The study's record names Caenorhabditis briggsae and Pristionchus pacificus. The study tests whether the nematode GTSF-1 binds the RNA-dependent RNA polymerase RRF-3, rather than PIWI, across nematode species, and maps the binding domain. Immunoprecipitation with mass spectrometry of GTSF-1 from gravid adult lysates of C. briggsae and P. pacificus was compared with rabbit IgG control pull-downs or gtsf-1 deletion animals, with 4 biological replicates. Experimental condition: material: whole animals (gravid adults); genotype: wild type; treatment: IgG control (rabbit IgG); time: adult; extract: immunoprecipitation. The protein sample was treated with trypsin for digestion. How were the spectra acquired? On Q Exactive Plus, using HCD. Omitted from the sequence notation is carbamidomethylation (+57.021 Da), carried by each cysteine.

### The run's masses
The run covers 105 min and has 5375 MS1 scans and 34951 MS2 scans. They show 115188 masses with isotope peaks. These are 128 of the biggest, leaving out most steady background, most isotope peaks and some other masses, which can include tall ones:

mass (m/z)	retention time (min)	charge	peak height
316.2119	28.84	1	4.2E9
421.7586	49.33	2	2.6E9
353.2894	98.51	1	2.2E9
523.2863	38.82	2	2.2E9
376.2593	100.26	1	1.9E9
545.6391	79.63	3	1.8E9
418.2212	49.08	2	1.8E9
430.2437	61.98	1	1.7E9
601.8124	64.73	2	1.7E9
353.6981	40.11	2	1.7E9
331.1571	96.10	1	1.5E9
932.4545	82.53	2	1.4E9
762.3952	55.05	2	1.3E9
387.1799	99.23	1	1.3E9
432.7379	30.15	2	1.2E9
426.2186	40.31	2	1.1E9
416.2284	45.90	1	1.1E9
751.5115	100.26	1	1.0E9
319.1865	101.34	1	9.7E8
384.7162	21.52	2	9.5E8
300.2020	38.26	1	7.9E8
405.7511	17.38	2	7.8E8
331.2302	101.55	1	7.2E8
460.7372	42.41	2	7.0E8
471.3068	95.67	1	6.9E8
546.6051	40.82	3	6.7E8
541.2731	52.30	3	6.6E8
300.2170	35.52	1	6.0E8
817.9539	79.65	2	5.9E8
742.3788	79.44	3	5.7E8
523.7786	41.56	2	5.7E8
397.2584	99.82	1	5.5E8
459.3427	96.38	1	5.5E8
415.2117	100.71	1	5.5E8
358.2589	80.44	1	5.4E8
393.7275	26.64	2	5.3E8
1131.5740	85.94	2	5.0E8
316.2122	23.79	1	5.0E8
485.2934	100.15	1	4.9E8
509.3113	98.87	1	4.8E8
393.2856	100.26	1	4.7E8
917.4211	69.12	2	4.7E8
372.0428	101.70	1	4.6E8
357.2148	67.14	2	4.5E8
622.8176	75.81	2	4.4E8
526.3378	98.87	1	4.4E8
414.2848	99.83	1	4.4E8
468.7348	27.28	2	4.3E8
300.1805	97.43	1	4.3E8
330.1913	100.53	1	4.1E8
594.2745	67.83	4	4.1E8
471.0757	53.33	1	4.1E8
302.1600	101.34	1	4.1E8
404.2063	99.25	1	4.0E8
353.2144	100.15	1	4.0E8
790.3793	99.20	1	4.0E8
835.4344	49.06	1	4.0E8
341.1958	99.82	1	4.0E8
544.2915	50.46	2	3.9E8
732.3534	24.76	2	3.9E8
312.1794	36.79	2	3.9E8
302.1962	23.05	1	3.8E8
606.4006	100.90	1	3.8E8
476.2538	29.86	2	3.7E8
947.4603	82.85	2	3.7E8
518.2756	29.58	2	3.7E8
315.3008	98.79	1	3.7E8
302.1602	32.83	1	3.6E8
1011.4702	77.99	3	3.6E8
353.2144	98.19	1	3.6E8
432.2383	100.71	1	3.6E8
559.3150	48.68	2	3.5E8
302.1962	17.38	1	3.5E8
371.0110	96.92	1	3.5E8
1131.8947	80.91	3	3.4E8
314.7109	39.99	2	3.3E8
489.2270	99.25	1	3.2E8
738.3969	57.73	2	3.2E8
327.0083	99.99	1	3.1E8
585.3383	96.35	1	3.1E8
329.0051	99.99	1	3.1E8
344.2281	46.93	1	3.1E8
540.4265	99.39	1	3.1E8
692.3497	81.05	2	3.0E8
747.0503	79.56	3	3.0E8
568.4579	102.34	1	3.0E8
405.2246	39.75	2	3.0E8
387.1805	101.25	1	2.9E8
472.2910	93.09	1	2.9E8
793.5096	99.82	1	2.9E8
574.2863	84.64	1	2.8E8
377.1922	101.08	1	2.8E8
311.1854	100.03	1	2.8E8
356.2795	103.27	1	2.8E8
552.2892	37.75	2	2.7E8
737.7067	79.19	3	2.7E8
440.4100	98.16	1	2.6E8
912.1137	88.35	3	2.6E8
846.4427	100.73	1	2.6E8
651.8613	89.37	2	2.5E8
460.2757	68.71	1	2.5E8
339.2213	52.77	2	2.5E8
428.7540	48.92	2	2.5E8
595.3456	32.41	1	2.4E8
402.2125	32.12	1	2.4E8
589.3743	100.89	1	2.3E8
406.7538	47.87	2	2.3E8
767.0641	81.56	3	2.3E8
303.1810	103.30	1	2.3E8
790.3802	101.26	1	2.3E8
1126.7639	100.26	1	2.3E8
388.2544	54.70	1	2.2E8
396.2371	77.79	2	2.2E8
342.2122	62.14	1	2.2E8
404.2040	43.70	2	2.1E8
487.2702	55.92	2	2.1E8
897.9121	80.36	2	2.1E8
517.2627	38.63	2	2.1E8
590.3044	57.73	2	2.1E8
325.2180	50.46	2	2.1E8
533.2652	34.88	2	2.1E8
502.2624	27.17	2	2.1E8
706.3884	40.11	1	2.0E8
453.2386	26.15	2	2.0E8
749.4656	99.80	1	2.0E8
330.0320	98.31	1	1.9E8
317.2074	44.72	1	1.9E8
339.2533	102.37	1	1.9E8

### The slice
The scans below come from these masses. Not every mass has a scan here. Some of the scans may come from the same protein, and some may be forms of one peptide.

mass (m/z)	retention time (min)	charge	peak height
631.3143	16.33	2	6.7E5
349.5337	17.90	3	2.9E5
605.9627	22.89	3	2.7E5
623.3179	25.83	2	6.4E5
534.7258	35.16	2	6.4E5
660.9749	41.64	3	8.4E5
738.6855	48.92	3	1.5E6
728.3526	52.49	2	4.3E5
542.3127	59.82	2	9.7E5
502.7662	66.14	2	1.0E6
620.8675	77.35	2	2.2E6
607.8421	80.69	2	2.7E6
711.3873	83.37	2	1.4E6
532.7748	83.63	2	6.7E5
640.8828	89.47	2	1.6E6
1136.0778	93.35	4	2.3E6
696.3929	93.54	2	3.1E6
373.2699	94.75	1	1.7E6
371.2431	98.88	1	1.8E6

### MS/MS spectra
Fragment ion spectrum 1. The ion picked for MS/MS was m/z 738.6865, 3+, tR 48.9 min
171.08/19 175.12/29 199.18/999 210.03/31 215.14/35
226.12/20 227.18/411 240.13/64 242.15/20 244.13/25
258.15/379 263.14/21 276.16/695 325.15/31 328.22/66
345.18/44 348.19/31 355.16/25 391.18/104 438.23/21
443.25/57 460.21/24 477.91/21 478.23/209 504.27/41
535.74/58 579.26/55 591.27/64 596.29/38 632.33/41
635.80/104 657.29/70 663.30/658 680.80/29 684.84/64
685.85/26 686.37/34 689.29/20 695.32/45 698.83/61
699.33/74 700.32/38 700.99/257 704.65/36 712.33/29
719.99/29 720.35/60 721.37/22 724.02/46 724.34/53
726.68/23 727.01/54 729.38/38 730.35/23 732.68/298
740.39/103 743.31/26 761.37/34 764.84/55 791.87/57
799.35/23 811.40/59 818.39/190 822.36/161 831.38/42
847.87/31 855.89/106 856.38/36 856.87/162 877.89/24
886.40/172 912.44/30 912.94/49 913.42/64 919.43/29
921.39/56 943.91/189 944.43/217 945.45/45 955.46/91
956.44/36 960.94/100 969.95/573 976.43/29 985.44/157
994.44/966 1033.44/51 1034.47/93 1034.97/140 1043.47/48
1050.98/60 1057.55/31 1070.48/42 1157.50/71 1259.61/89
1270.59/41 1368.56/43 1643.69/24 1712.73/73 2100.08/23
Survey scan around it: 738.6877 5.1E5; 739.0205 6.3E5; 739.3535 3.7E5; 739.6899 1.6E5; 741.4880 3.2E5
Fragment matches: 199.18 a2, 215.14 internal IT, 227.18 b2, 242.15 internal QI, 244.13 internal DK, 258.15 y2-H2O, 276.16 y2, 328.22 b3, 345.18 internal TDK, 391.18 y3, 443.25 b4, 460.21 internal TDKD, 478.23 y8++, 504.27 y4, 535.74 y9++, 579.26 y10++, 632.33 y5, 635.80 y11++, 663.30 y17+++, 686.37 b6, 698.83 b12++, 699.33 b12++ M+1, 700.32 y12++, 700.99 y18+++, 732.68 p-H2O+++, 761.37 y6, 764.84 y13++, 791.87 b14++, 818.39 y7, 822.36 y14++, 855.89 b15++, 877.89 y15-NH3++, 886.40 y15++, 912.44 b16++, 912.94 b16++ M+1, 943.91 y16++, 955.46 y8, 960.94 b17-H2O++, 969.95 b17++, 985.44 y17-H2O++, 994.44 y17++, 1034.47 b18++, 1034.97 b18++ M+1, 1050.98 y18++, 1057.55 b9, 1070.48 y9, 1157.50 y10, 1259.61 b11, 1270.59 y11, 1643.69 y14
First choice: LITDKDEELSDHGEQIDEK
Reliability: 0.99

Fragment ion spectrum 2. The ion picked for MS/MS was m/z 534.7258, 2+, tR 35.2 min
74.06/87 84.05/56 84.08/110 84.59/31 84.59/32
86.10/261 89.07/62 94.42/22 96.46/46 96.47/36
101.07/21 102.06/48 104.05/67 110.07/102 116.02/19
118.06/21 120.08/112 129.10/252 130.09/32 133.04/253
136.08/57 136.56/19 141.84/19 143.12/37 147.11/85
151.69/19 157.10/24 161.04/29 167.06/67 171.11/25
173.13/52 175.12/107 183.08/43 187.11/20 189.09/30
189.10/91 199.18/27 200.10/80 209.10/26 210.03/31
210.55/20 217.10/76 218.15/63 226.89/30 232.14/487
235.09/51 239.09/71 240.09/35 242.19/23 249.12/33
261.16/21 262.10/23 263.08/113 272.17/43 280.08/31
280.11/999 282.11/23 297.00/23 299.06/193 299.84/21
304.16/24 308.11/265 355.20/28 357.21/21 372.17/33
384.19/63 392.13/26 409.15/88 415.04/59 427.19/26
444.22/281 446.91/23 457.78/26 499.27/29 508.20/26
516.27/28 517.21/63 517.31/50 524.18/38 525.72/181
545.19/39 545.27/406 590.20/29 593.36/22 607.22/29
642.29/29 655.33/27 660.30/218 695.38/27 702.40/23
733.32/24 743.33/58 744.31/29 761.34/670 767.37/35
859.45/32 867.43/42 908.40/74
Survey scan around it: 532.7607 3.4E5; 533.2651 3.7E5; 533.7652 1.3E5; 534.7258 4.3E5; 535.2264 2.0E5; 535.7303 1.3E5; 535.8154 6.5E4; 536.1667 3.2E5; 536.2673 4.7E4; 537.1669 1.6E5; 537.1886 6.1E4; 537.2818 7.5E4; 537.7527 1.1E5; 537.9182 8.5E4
Fragment matches: 74.06 imm(T), 120.08 imm(F), 133.04 a1, 175.12 y1, 232.14 y2, 249.12 internal FT, 280.11 a2, 308.11 b2, 372.17 y7-H2O++, 409.15 b3, 427.19 y4-NH3, 444.22 y4, 524.18 b4, 525.72 p-H2O++, 545.27 y5, 607.22 b5-H2O, 642.29 y6-H2O, 660.30 y6, 743.33 y7-H2O, 744.31 y7-NH3, 761.34 y7, 908.40 y8
First choice: CFTDTPDGR
Reliability: 0.99

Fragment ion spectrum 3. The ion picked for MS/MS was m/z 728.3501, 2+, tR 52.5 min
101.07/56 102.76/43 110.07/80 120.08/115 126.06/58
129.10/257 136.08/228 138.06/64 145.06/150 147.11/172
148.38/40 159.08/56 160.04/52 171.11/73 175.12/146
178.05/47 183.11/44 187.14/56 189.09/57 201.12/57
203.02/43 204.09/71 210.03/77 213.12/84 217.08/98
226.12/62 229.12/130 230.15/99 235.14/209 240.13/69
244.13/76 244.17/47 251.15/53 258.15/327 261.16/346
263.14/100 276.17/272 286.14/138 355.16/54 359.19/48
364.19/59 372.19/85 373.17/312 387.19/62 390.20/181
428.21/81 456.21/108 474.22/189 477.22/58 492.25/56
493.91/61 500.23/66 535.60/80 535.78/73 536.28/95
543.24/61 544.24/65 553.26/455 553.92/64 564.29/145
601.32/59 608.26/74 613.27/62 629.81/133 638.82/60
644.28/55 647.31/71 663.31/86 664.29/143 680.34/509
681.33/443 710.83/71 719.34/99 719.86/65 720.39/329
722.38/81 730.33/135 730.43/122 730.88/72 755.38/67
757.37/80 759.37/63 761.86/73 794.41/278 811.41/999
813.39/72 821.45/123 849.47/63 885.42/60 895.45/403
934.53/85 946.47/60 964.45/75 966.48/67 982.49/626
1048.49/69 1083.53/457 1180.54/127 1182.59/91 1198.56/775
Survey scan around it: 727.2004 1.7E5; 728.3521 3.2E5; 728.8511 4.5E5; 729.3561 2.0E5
Fragment matches: 101.07 imm(Q), 129.10 y1-H2O, 136.08 imm(Y), 145.06 b2, 147.11 y1, 171.11 internal GI, 189.09 internal TS, 201.12 internal ID-CO, 217.08 internal DT, 229.12 internal ID, 230.15 a3, 240.13 b3-H2O, 244.13 y2-NH3, 258.15 b3, 261.16 y2, 286.14 internal GID, 355.16 b4-H2O, 372.19 y3-H2O, 373.17 b4, 387.19 internal GIDT, 390.20 y3, 456.21 b5-H2O, 474.22 b5, 543.24 b6-H2O, 553.26 y4, 644.28 b7-H2O, 647.31 y11-H2O++, 663.31 y5-H2O, 664.29 y5-NH3, 681.33 y5, 719.34 p-H2O++, 757.37 b8-H2O, 794.41 y6, 885.42 b9-H2O, 895.45 y7, 982.49 y8, 1048.49 b10-H2O, 1083.53 y9, 1180.54 y10-H2O, 1198.56 y10
First choice: SGIDTSTIQYENK
Reliability: 0.99

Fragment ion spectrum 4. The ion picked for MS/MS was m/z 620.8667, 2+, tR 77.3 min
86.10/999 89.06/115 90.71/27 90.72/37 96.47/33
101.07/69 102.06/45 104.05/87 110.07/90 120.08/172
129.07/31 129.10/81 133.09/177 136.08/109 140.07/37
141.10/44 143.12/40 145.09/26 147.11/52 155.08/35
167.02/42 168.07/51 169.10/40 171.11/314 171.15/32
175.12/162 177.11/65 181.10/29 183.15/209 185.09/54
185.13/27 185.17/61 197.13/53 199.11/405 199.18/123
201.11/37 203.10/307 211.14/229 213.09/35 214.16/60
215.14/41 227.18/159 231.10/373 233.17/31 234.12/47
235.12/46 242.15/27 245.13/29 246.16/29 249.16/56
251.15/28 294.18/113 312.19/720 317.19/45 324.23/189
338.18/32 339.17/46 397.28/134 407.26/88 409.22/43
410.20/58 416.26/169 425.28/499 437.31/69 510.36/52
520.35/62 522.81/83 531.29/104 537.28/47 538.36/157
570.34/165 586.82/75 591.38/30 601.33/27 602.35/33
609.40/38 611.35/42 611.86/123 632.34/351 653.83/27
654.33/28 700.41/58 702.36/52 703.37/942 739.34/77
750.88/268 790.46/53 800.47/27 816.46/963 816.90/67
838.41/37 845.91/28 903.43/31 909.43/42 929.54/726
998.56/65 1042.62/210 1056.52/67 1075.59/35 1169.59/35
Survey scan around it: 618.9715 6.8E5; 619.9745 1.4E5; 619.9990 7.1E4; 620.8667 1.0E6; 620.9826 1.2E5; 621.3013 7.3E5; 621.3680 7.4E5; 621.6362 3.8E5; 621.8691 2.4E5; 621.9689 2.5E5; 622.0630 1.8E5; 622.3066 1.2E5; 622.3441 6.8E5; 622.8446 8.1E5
Fragment matches: 86.10 imm(L/I), 171.11 a2, 175.12 y1, 181.10 b2-H2O, 183.15 internal PI-CO, 185.13 internal LA, 199.11 b2, 199.18 internal IL-CO, 211.14 internal PI, 227.18 internal IL, 242.15 internal VAA, 246.16 y2, 294.18 b3-H2O, 312.19 b3, 317.19 y3, 324.23 internal PIL, 397.28 a4, 407.26 b4-H2O, 416.26 y4, 425.28 b4, 437.31 internal PILL, 510.36 a5, 520.35 b5-H2O, 531.29 y5, 538.36 b5, 570.34 y11++, 609.40 b6, 611.86 p-H2O++, 632.34 y6, 703.37 y7, 816.46 y8, 929.54 y9, 1042.62 y10
First choice: TPILLATDVAAR
Reliability: 0.99
Likely interfering peptide: TEMPPHLFAVSDQAYR (3+, m/z 621.30): 231.10 b2, 338.18 y2, 409.22 y3, 537.28 y4, 739.34 y6, 838.41 y7, 1056.52 y9, 1169.59 y10

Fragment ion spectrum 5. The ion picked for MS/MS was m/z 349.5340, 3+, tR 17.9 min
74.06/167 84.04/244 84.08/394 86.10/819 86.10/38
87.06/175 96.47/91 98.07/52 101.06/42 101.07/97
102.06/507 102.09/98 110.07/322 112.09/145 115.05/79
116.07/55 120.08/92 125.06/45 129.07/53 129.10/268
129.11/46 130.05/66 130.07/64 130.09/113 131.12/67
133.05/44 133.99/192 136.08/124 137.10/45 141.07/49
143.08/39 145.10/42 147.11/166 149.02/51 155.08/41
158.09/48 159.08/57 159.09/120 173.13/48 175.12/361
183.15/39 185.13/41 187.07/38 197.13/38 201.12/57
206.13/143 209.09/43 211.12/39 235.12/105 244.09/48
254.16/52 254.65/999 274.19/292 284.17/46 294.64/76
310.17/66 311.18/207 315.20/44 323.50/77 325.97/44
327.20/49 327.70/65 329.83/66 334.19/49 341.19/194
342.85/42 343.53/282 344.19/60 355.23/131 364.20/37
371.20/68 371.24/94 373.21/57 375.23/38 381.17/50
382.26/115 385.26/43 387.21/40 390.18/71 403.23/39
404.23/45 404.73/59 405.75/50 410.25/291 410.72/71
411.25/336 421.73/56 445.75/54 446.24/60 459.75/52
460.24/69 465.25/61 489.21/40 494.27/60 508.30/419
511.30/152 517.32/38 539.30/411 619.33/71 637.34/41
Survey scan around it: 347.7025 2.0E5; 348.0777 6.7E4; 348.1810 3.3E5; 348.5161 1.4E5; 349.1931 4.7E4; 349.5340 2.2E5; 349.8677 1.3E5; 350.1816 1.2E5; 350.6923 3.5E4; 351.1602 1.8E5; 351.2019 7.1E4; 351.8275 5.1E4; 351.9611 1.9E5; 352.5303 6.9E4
Fragment matches: 84.04 imm(E-H2O), 102.06 imm(E), 110.07 imm(H), 112.09 imm(R-NH3), 129.11 a1, 158.09 y1-NH3, 175.12 y1, 206.13 y3++, 254.16 b2, 254.65 y4++, 274.19 y2, 310.17 y5-H2O++, 311.18 b3, 343.53 p-H2O+++, 382.26 a4, 387.21 b7++, 410.25 b4, 411.25 y3, 445.75 y8++, 446.24 y8++ M+1, 508.30 y4, 511.30 a5, 539.30 b5, 637.34 y5
First choice: RPGVEPHVR
Reliability: 0.99

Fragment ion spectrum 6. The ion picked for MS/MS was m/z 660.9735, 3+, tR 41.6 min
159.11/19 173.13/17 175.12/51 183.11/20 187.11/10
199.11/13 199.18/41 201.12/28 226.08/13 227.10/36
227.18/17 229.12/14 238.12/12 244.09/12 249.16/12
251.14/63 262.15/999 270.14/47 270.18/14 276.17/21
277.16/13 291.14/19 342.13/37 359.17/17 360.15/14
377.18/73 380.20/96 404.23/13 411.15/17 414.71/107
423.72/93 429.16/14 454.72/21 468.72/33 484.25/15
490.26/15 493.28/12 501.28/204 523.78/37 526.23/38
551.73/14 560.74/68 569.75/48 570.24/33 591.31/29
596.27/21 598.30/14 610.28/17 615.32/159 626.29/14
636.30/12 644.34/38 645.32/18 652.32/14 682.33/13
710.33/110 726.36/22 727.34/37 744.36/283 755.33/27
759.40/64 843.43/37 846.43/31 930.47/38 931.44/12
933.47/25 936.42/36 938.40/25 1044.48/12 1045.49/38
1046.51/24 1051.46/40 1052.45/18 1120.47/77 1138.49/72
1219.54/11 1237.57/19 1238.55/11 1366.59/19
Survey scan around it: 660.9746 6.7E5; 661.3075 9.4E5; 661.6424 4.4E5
Fragment matches: 159.11 internal SV-CO, 175.12 y1, 187.11 internal SV, 199.11 internal PE-CO, 199.18 a2, 201.12 internal VE-CO, 226.08 internal EN-H2O, 227.10 internal PE, 227.18 b2, 229.12 internal VE, 244.09 internal EN, 251.14 y4++, 276.17 y2, 342.13 internal PED, 404.23 y3, 429.16 internal PEDS, 468.72 b8++, 484.25 y4-NH3, 493.28 b4, 501.28 y4, 526.23 b9++, 560.74 b10-H2O++, 569.75 b10++, 598.30 y5-NH3, 610.28 b11-H2O++, 615.32 y5, 636.30 y11++, 682.33 a6, 710.33 b6, 726.36 y6-H2O, 727.34 y6-NH3, 744.36 y6, 843.43 y7, 930.47 y8, 936.42 b8, 1045.49 y9, 1051.46 b9, 1120.47 b10-H2O, 1138.49 b10, 1219.54 b11-H2O, 1366.59 b12
First choice: LIEHGCPEDSVENPQTR
Reliability: 0.99

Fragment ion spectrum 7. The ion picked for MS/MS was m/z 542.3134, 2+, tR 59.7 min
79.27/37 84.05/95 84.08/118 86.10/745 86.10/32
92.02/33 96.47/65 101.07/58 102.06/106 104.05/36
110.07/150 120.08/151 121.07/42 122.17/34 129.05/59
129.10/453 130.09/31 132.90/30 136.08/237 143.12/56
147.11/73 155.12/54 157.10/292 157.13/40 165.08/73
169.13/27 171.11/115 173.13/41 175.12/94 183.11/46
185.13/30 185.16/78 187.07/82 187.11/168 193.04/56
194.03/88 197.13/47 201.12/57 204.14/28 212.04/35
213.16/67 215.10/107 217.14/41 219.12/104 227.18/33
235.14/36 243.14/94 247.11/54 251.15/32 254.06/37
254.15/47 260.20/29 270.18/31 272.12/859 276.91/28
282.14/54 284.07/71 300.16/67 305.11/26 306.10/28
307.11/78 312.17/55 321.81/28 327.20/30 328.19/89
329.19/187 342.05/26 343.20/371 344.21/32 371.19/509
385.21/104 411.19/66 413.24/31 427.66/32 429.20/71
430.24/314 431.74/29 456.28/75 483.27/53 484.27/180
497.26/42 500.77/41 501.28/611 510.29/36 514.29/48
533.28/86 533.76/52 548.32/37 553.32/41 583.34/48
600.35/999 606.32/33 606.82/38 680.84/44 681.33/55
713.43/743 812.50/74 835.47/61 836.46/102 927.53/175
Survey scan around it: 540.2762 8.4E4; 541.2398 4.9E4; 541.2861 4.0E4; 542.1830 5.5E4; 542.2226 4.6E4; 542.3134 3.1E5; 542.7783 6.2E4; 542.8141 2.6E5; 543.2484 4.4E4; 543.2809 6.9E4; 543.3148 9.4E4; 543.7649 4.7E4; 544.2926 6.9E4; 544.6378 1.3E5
Fragment matches: 86.10 imm(L/I), 129.10 a2, 143.12 internal VA-CO, 157.10 b2, 171.11 internal VA, 175.12 y1, 185.16 internal VI-CO, 187.11 internal VD-CO, 213.16 internal VI, 215.10 internal VD, 272.12 b3, 312.17 y3-NH3, 328.19 internal DVI, 329.19 y3, 343.20 a4, 371.19 b4, 430.24 y4, 456.28 a5, 483.27 y5-H2O, 484.27 b5, 501.28 y5, 583.34 b6, 600.35 y6, 713.43 y7, 812.50 y8, 927.53 y9
First choice: GVDVIVATPGR
Reliability: 0.99

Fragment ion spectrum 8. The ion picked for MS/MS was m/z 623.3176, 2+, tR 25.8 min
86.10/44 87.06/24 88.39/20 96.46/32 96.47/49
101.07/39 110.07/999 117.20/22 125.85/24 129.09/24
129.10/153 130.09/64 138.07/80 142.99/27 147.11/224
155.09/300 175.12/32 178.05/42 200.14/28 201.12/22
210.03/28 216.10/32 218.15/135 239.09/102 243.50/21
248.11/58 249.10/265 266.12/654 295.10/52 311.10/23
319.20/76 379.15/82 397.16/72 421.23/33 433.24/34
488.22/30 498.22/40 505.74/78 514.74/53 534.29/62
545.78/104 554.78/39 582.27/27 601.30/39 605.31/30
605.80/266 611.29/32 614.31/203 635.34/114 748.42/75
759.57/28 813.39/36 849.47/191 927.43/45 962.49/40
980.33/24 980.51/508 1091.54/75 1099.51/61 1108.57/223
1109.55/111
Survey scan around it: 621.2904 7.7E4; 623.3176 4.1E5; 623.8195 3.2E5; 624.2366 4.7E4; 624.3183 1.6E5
Fragment matches: 86.10 imm(L/I), 87.06 imm(N), 101.07 imm(Q), 110.07 imm(H), 129.10 y1-H2O, 130.09 y1-NH3, 147.11 y1, 200.14 y2-H2O, 201.12 y2-NH3, 216.10 internal TN, 218.15 y2, 248.11 b2-H2O, 249.10 b2-NH3, 266.12 b2, 319.20 y3, 379.15 b3-H2O, 397.16 b3, 433.24 y4, 498.22 b4, 505.74 b9-H2O++, 514.74 b9++, 534.29 y5, 545.78 y10-H2O++, 554.78 y10++, 611.29 b5, 614.31 p-H2O++, 635.34 y6, 748.42 y7, 813.39 b7, 849.47 y8, 927.43 b8, 962.49 y9-H2O, 980.51 y9, 1091.54 y10-NH3, 1099.51 b10, 1108.57 y10
First choice: HQMTLTTNTAK
Reliability: 0.99

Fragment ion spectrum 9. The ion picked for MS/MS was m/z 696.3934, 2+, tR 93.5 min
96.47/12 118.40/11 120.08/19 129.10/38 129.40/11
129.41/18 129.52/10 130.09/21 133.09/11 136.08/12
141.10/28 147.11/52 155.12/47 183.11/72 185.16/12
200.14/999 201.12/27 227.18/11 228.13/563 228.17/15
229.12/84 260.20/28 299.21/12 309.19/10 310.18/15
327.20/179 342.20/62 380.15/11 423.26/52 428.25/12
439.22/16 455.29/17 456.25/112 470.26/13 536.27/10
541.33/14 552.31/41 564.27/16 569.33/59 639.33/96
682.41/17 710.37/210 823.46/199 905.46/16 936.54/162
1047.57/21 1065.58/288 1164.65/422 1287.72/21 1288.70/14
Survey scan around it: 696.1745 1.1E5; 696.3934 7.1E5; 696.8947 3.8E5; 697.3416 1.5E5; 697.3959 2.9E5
Fragment matches: 129.10 y1-H2O, 130.09 y1-NH3, 136.08 imm(Y), 147.11 y1, 200.14 a2, 201.12 internal VE-CO, 227.18 internal LI, 228.13 b2, 229.12 internal VE, 260.20 y2, 299.21 a3, 309.19 b3-H2O, 310.18 b3-NH3, 327.20 b3, 342.20 internal IVE, 380.15 internal SEY, 423.26 y3, 428.25 a4, 439.22 b4-NH3, 455.29 internal IVEL, 456.25 b4, 541.33 a5, 552.31 y4, 569.33 b5, 639.33 y5, 682.41 b6, 710.37 y6, 823.46 y7, 936.54 y8, 1047.57 y9-H2O, 1065.58 y9, 1164.65 y10
First choice: NIVELIASEYLK
Reliability: 0.99

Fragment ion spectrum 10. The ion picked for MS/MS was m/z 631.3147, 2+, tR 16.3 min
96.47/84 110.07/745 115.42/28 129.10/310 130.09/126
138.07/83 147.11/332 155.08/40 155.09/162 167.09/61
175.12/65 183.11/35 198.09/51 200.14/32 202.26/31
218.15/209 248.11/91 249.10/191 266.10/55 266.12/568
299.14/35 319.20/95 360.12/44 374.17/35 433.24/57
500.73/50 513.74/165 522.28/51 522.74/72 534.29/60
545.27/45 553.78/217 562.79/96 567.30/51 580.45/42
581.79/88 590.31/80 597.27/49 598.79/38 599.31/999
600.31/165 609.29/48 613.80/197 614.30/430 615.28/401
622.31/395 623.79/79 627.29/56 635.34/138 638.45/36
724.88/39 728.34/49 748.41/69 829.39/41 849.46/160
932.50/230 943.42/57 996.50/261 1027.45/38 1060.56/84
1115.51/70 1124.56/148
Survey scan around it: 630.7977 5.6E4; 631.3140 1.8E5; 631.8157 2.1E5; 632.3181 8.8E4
Against scan 8, this peptide measures about 15.99 Da heavier. The peaks in common include scan 8's y1, y2, y3, y4, y5, y6, y7 and y8. Shifted by that mass, divided by the ion's charge: scan 8's b5 to 627.29, b7 to 829.39, b8 to 943.42, b9++ to 522.74, b10 to 1115.51.
Fragment matches: 110.07 imm(H), 129.10 y1-H2O, 130.09 y1-NH3, 147.11 y1, 200.14 y2-H2O, 218.15 y2, 248.11 b2-H2O, 249.10 b2-NH3, 266.12 b2, 319.20 y3, 433.24 y4, 513.74 b9-H2O++, 522.74 b9++, 534.29 y5, 553.78 y10-H2O++, 562.79 y10++, 599.31 p-CH4SO++, 622.31 p-H2O++, 627.29 b5, 635.34 y6, 728.34 b6, 748.41 y7, 829.39 b7, 849.46 y8, 932.50 y9-CH4SO, 943.42 b8, 996.50 y9, 1027.45 b9-NH3, 1060.56 y10-CH4SO, 1115.51 b10, 1124.56 y10
First choice: HQM[Oxidation]TLTTNTAK
Reliability: 0.99

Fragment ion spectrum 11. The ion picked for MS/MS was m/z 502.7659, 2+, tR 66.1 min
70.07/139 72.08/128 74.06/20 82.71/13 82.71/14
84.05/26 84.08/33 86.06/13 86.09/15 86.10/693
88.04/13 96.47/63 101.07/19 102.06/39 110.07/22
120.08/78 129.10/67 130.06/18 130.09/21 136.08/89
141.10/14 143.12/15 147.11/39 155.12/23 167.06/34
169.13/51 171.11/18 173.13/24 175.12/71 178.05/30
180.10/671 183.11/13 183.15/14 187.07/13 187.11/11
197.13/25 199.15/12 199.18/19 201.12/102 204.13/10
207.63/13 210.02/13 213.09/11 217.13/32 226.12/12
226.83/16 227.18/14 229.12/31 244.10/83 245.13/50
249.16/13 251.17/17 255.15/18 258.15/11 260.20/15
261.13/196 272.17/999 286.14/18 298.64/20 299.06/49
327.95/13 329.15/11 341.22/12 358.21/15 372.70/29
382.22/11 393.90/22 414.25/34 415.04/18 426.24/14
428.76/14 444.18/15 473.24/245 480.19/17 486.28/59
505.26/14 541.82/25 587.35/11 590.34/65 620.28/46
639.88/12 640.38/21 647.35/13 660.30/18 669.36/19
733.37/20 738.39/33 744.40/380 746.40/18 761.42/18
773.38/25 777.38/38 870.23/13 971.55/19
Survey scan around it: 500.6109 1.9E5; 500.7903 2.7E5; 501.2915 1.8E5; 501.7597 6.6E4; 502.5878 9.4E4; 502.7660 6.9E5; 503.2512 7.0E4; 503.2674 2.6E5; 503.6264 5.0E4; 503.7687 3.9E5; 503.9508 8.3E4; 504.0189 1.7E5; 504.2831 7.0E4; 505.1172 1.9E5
Fragment matches: 70.07 imm(P), 86.10 imm(L/I), 88.04 imm(D), 120.08 imm(F), 175.12 y1, 197.13 b2-CH4SO, 201.12 internal ID-CO, 213.09 internal DP, 217.13 internal PF-CO, 229.12 internal ID, 245.13 internal PF, 255.15 y2-NH3, 261.13 b2, 272.17 y2, 358.21 internal PFI, 372.70 y6++, 473.24 internal PFID, 647.35 y5, 669.36 b6-CH4SO, 744.40 y6
First choice: IM[Oxidation]PFIDPR
Reliability: 0.75
Competing matches: LM[Oxidation]PFIDPR, probability 0.10; something unlisted, probability 0.15
I/L variants: identical fragment masses.

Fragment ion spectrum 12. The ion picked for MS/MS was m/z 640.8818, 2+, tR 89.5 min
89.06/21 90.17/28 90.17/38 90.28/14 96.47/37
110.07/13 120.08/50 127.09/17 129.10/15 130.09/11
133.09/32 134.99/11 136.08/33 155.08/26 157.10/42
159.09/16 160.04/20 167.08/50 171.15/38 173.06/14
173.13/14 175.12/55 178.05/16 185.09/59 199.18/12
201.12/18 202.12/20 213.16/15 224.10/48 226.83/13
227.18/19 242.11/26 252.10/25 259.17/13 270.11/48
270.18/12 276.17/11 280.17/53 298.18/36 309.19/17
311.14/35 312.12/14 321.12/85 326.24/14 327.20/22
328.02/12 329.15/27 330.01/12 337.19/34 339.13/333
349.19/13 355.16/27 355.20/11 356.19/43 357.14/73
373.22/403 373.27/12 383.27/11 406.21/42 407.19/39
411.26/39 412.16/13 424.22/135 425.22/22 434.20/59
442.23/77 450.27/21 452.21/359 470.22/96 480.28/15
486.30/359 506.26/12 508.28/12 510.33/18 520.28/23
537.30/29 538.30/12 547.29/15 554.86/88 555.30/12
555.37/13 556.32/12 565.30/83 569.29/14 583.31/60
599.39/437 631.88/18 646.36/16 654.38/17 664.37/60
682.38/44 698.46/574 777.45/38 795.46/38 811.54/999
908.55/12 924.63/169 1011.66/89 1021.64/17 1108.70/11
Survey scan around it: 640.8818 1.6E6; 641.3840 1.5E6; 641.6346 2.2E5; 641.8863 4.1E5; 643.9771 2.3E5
Fragment matches: 127.09 internal GP-CO, 155.08 internal GP, 157.10 internal PS-CO, 167.08 internal PS-H2O, 173.06 b2, 173.13 internal SI-CO, 175.12 y1, 185.09 internal PS, 199.18 internal IL-CO, 201.12 internal SI, 213.16 internal LV, 227.18 internal IL, 242.11 a3, 252.10 b3-H2O, 270.11 b3, 276.17 y2, 280.17 internal PSI-H2O, 298.18 internal PSI, 326.24 internal ILV, 329.15 a4, 339.13 b4-H2O, 355.20 internal GPSI, 356.19 y3-NH3, 357.14 b4, 373.22 y3, 411.26 internal PSIL, 442.23 a5, 452.21 b5-H2O, 470.22 b5, 486.30 y4, 510.33 internal PSILV, 554.86 y10++, 565.30 b6-H2O, 583.31 b6, 599.39 y5, 631.88 p-H2O++, 654.38 a7, 664.37 b7-H2O, 682.38 b7, 698.46 y6, 777.45 b8-H2O, 795.46 b8, 811.54 y7, 908.55 b9, 924.63 y8, 1011.66 y9, 1108.70 y10
First choice: DGPSILVLLPTR
Reliability: 0.99

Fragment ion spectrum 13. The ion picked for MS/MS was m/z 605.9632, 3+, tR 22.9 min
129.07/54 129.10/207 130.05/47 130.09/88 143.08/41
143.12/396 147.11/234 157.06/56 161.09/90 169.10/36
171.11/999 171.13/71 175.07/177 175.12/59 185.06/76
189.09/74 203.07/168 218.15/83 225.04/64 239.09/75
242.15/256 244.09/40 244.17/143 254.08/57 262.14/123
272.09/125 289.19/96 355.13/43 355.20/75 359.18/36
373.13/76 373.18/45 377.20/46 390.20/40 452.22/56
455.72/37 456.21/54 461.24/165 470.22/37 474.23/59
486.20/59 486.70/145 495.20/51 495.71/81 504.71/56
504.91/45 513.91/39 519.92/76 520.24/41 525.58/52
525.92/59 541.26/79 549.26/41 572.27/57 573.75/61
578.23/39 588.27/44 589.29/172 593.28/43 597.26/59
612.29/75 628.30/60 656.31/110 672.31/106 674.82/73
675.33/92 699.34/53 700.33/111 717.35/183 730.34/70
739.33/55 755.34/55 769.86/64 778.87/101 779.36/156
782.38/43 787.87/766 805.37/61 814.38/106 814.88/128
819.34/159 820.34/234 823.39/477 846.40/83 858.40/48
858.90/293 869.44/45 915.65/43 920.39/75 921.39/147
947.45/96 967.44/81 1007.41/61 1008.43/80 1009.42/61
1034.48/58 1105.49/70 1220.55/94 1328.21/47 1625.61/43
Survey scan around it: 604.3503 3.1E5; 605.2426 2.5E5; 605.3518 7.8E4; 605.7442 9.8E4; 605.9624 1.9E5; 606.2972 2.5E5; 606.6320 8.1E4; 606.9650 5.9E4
Fragment matches: 129.10 y1-H2O, 130.09 y1-NH3, 143.08 internal AA, 143.12 a2, 147.11 y1, 161.09 internal ST-CO, 169.10 internal AP, 171.11 b2, 189.09 internal ST, 242.15 b3, 244.09 internal QD, 262.14 y2, 355.20 internal PEK, 359.18 y6++, 373.18 y3-NH3, 390.20 y3, 461.24 y4, 474.23 y8++, 525.58 y14+++, 525.92 y14+++ M+1, 541.26 b11-H2O++, 549.26 y15+++, 572.27 y5-NH3, 589.29 y5, 628.30 internal PEKDAS, 674.82 y12++, 675.33 y12++ M+1, 699.34 y6-H2O, 700.33 y6-NH3, 717.35 y6, 730.34 y13-H2O++, 778.87 y14-H2O++, 779.36 y14-NH3++, 787.87 y14++, 814.38 y15-H2O++, 814.88 y15-H2O++ M+1, 823.39 y15++, 846.40 y7, 858.90 y16++, 869.44 b9, 947.45 y8, 1034.48 y9, 1220.55 y11
First choice: VAAPEKDASTEQQAQDK
Reliability: 0.99

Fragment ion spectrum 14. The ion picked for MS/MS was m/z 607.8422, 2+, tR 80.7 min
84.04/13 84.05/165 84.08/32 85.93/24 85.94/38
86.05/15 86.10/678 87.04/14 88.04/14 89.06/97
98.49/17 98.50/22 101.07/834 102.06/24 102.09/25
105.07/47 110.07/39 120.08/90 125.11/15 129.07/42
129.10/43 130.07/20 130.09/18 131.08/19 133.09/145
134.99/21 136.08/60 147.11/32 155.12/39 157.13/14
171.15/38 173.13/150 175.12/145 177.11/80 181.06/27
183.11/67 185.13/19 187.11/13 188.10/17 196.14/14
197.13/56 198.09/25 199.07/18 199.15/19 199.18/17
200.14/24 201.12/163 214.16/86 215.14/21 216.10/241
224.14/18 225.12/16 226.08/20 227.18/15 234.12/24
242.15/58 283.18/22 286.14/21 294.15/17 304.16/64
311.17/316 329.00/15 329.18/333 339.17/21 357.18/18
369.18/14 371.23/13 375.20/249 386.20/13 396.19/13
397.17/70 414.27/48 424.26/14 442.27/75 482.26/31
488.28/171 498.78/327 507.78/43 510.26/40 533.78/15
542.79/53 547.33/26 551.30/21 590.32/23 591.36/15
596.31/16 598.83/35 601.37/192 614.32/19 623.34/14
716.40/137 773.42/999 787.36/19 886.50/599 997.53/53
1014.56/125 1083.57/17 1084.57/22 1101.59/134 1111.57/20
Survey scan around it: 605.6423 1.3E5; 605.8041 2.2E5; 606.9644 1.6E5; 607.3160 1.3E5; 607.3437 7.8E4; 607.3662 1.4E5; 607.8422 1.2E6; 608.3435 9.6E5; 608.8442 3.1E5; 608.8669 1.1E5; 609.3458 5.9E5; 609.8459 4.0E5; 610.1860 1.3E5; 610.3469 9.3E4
Fragment matches: 84.05 imm(E-H2O), 86.10 imm(L/I), 88.04 imm(D), 101.07 imm(Q), 102.06 imm(E), 157.13 internal LA-CO, 173.13 a2, 175.12 y1, 183.11 b2-H2O, 185.13 internal LA, 188.10 internal SQ-CO, 198.09 internal SQ-H2O, 199.18 internal LL-CO, 201.12 b2, 214.16 internal QL-CO, 216.10 internal SQ, 227.18 internal LL, 242.15 internal QL, 286.14 internal LGD, 304.16 y2, 311.17 b3-H2O, 329.18 b3, 375.20 y3, 386.20 internal SQLG, 414.27 a4, 424.26 b4-H2O, 442.27 b4, 482.26 b5-NH3, 488.28 y4, 498.78 y9-H2O++, 507.78 y9++, 542.79 y10-NH3++, 551.30 y10++, 596.31 b6-H2O, 598.83 p-H2O++, 601.37 y5, 614.32 b6, 716.40 y6, 773.42 y7, 886.50 y8, 997.53 y9-NH3, 1014.56 y9, 1083.57 y10-H2O, 1084.57 y10-NH3, 1101.59 y10
First choice: LSQLGDLLAER
Reliability: 0.99

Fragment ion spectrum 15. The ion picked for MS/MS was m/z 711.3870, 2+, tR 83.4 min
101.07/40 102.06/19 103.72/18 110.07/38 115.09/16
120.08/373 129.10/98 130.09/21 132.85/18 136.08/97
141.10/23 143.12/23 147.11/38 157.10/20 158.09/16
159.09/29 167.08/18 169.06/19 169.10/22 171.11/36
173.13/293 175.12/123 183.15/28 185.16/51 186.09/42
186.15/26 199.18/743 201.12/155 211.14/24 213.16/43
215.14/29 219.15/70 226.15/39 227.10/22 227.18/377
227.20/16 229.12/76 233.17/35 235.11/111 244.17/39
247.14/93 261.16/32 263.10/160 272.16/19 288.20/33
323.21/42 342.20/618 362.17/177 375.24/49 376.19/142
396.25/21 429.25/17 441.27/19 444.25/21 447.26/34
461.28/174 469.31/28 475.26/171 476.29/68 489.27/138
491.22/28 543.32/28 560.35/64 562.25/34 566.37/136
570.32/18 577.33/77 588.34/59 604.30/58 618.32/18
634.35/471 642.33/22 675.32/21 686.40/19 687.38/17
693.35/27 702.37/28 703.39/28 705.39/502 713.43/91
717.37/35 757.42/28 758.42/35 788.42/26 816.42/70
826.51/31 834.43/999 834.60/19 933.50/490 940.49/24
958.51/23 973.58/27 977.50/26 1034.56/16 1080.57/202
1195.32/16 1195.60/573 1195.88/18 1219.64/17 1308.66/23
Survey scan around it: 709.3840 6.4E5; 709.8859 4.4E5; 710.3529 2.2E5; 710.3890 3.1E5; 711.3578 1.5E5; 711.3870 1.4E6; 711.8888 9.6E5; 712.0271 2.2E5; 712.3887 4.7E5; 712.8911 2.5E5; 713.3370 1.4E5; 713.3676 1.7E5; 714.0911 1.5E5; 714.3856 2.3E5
Fragment matches: 102.06 imm(E), 120.08 imm(F), 158.09 y1-NH3, 173.13 internal SL-CO, 175.12 y1, 199.18 a2, 201.12 internal SL, 219.15 internal FV-CO, 227.18 b2, 229.12 internal LD, 235.11 internal DF-CO, 247.14 internal FV, 263.10 internal DF, 288.20 y2, 342.20 b3, 362.17 internal DFV, 375.24 y3, 376.19 internal LDF, 461.28 a4, 475.26 internal LDFV, 476.29 y4, 489.27 b4, 491.22 internal DFVE, 560.35 a5, 577.33 y5, 588.34 b5, 634.35 y6, 687.38 y7-H2O, 702.37 p-H2O++, 705.39 y7, 788.42 b7, 816.42 y8-H2O, 834.43 y8, 933.50 y9, 1080.57 y10, 1195.60 y11
First choice: LLDFVEAGTTSLR
Reliability: 0.99

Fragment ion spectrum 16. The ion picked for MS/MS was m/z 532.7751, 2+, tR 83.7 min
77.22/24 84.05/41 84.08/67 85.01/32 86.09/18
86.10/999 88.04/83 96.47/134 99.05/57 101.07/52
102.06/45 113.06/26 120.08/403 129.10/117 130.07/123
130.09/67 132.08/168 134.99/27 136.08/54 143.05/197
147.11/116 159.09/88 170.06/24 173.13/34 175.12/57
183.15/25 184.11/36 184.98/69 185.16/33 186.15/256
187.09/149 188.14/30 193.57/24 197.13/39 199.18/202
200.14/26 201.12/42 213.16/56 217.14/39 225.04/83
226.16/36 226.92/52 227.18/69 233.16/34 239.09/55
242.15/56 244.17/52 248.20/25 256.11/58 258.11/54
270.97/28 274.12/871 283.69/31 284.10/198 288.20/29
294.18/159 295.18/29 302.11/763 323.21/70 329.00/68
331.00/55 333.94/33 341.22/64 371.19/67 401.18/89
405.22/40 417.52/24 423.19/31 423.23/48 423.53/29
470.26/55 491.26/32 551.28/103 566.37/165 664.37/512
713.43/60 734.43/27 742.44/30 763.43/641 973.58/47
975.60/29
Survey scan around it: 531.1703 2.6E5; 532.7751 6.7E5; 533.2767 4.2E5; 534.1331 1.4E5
Fragment matches: 84.05 imm(E-H2O), 84.08 imm(K-NH3), 86.10 imm(L/I), 88.04 a1, 101.07 imm(Q), 102.06 imm(E), 120.08 imm(F), 129.10 y1-H2O, 130.09 y1-NH3, 147.11 y1, 159.09 imm(W), 185.16 internal VL-CO, 213.16 internal VL, 242.15 internal LQ, 258.11 internal QE, 274.12 a2, 284.10 b2-H2O, 294.18 y2, 302.11 b2, 341.22 internal VLQ, 371.19 internal LQE, 401.18 b3, 405.22 y3-H2O, 423.23 y3, 470.26 internal VLQE, 551.28 y4, 664.37 y5, 763.43 y6
First choice: DWVLQEFK
Reliability: 0.99

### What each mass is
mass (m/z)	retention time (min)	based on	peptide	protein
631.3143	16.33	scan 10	HQM[Oxidation]TLTTNTAK	Integrin beta (A0A8R1YL42)
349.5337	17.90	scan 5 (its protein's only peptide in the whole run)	RPGVEPHVR	Ubiquitin carboxyl-terminal hydrolase 7 (A0A2A6D180) (rests on one peptide)
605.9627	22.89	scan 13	VAAPEKDASTEQQAQDK	ATP-dependent RNA helicase (A0A2A6CCV7)
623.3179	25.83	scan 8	HQMTLTTNTAK	Integrin beta (A0A8R1YL42)
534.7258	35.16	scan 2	CFTDTPDGR	Integrin beta (A0A8R1YL42)
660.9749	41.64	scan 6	LIEHGCPEDSVENPQTR	Integrin beta (A0A8R1YL42)
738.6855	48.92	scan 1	LITDKDEELSDHGEQIDEK	Integrin beta (A0A8R1YL42)
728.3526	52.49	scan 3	SGIDTSTIQYENK	ATP-dependent RNA helicase (A0A2A6CCV7)
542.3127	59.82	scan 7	GVDVIVATPGR	RNA helicase (A0A2A6C670)
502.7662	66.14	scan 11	IM[Oxidation]PFIDPR (I or L uncertain)	Integrin beta (A0A8R1YL42)
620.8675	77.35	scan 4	TPILLATDVAAR	RNA helicase (A0A2A6C670)
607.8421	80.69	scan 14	LSQLGDLLAER	Integrin beta (A0A8R1YL42)
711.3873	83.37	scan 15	LLDFVEAGTTSLR	RNA helicase (A0A2A6C670)
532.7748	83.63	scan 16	DWVLQEFK	RNA helicase (A0A2A6C670)
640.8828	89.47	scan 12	DGPSILVLLPTR	RNA helicase (A0A2A6C670)
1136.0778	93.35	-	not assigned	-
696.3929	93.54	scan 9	NIVELIASEYLK	Integrin beta (A0A8R1YL42)
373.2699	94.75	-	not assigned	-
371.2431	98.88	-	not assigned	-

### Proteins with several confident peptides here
- Scans 1, 2, 6, 8, 9, 10, 11 and 14: 7 peptides of Integrin beta (WBGene00114984, A0A8R1YL42, Pristionchus pacificus). These scans cover residues 85-120, 173-183, 203-210, 231-241, 379-390 and 633-641 of its 812 residues.
- Scans 3 and 13: 2 peptides of ATP-dependent RNA helicase (WBGene00283835, A0A2A6CCV7, Pristionchus pacificus). These scans cover residues 5-21 and 551-563 of its 660 residues.
- Scans 4, 7, 12, 15 and 16: 5 peptides of RNA helicase (WBGene00272891, A0A2A6C670, Pristionchus pacificus). These scans cover residues 256-267, 307-330, 483-490 and 494-505 of its 624 residues.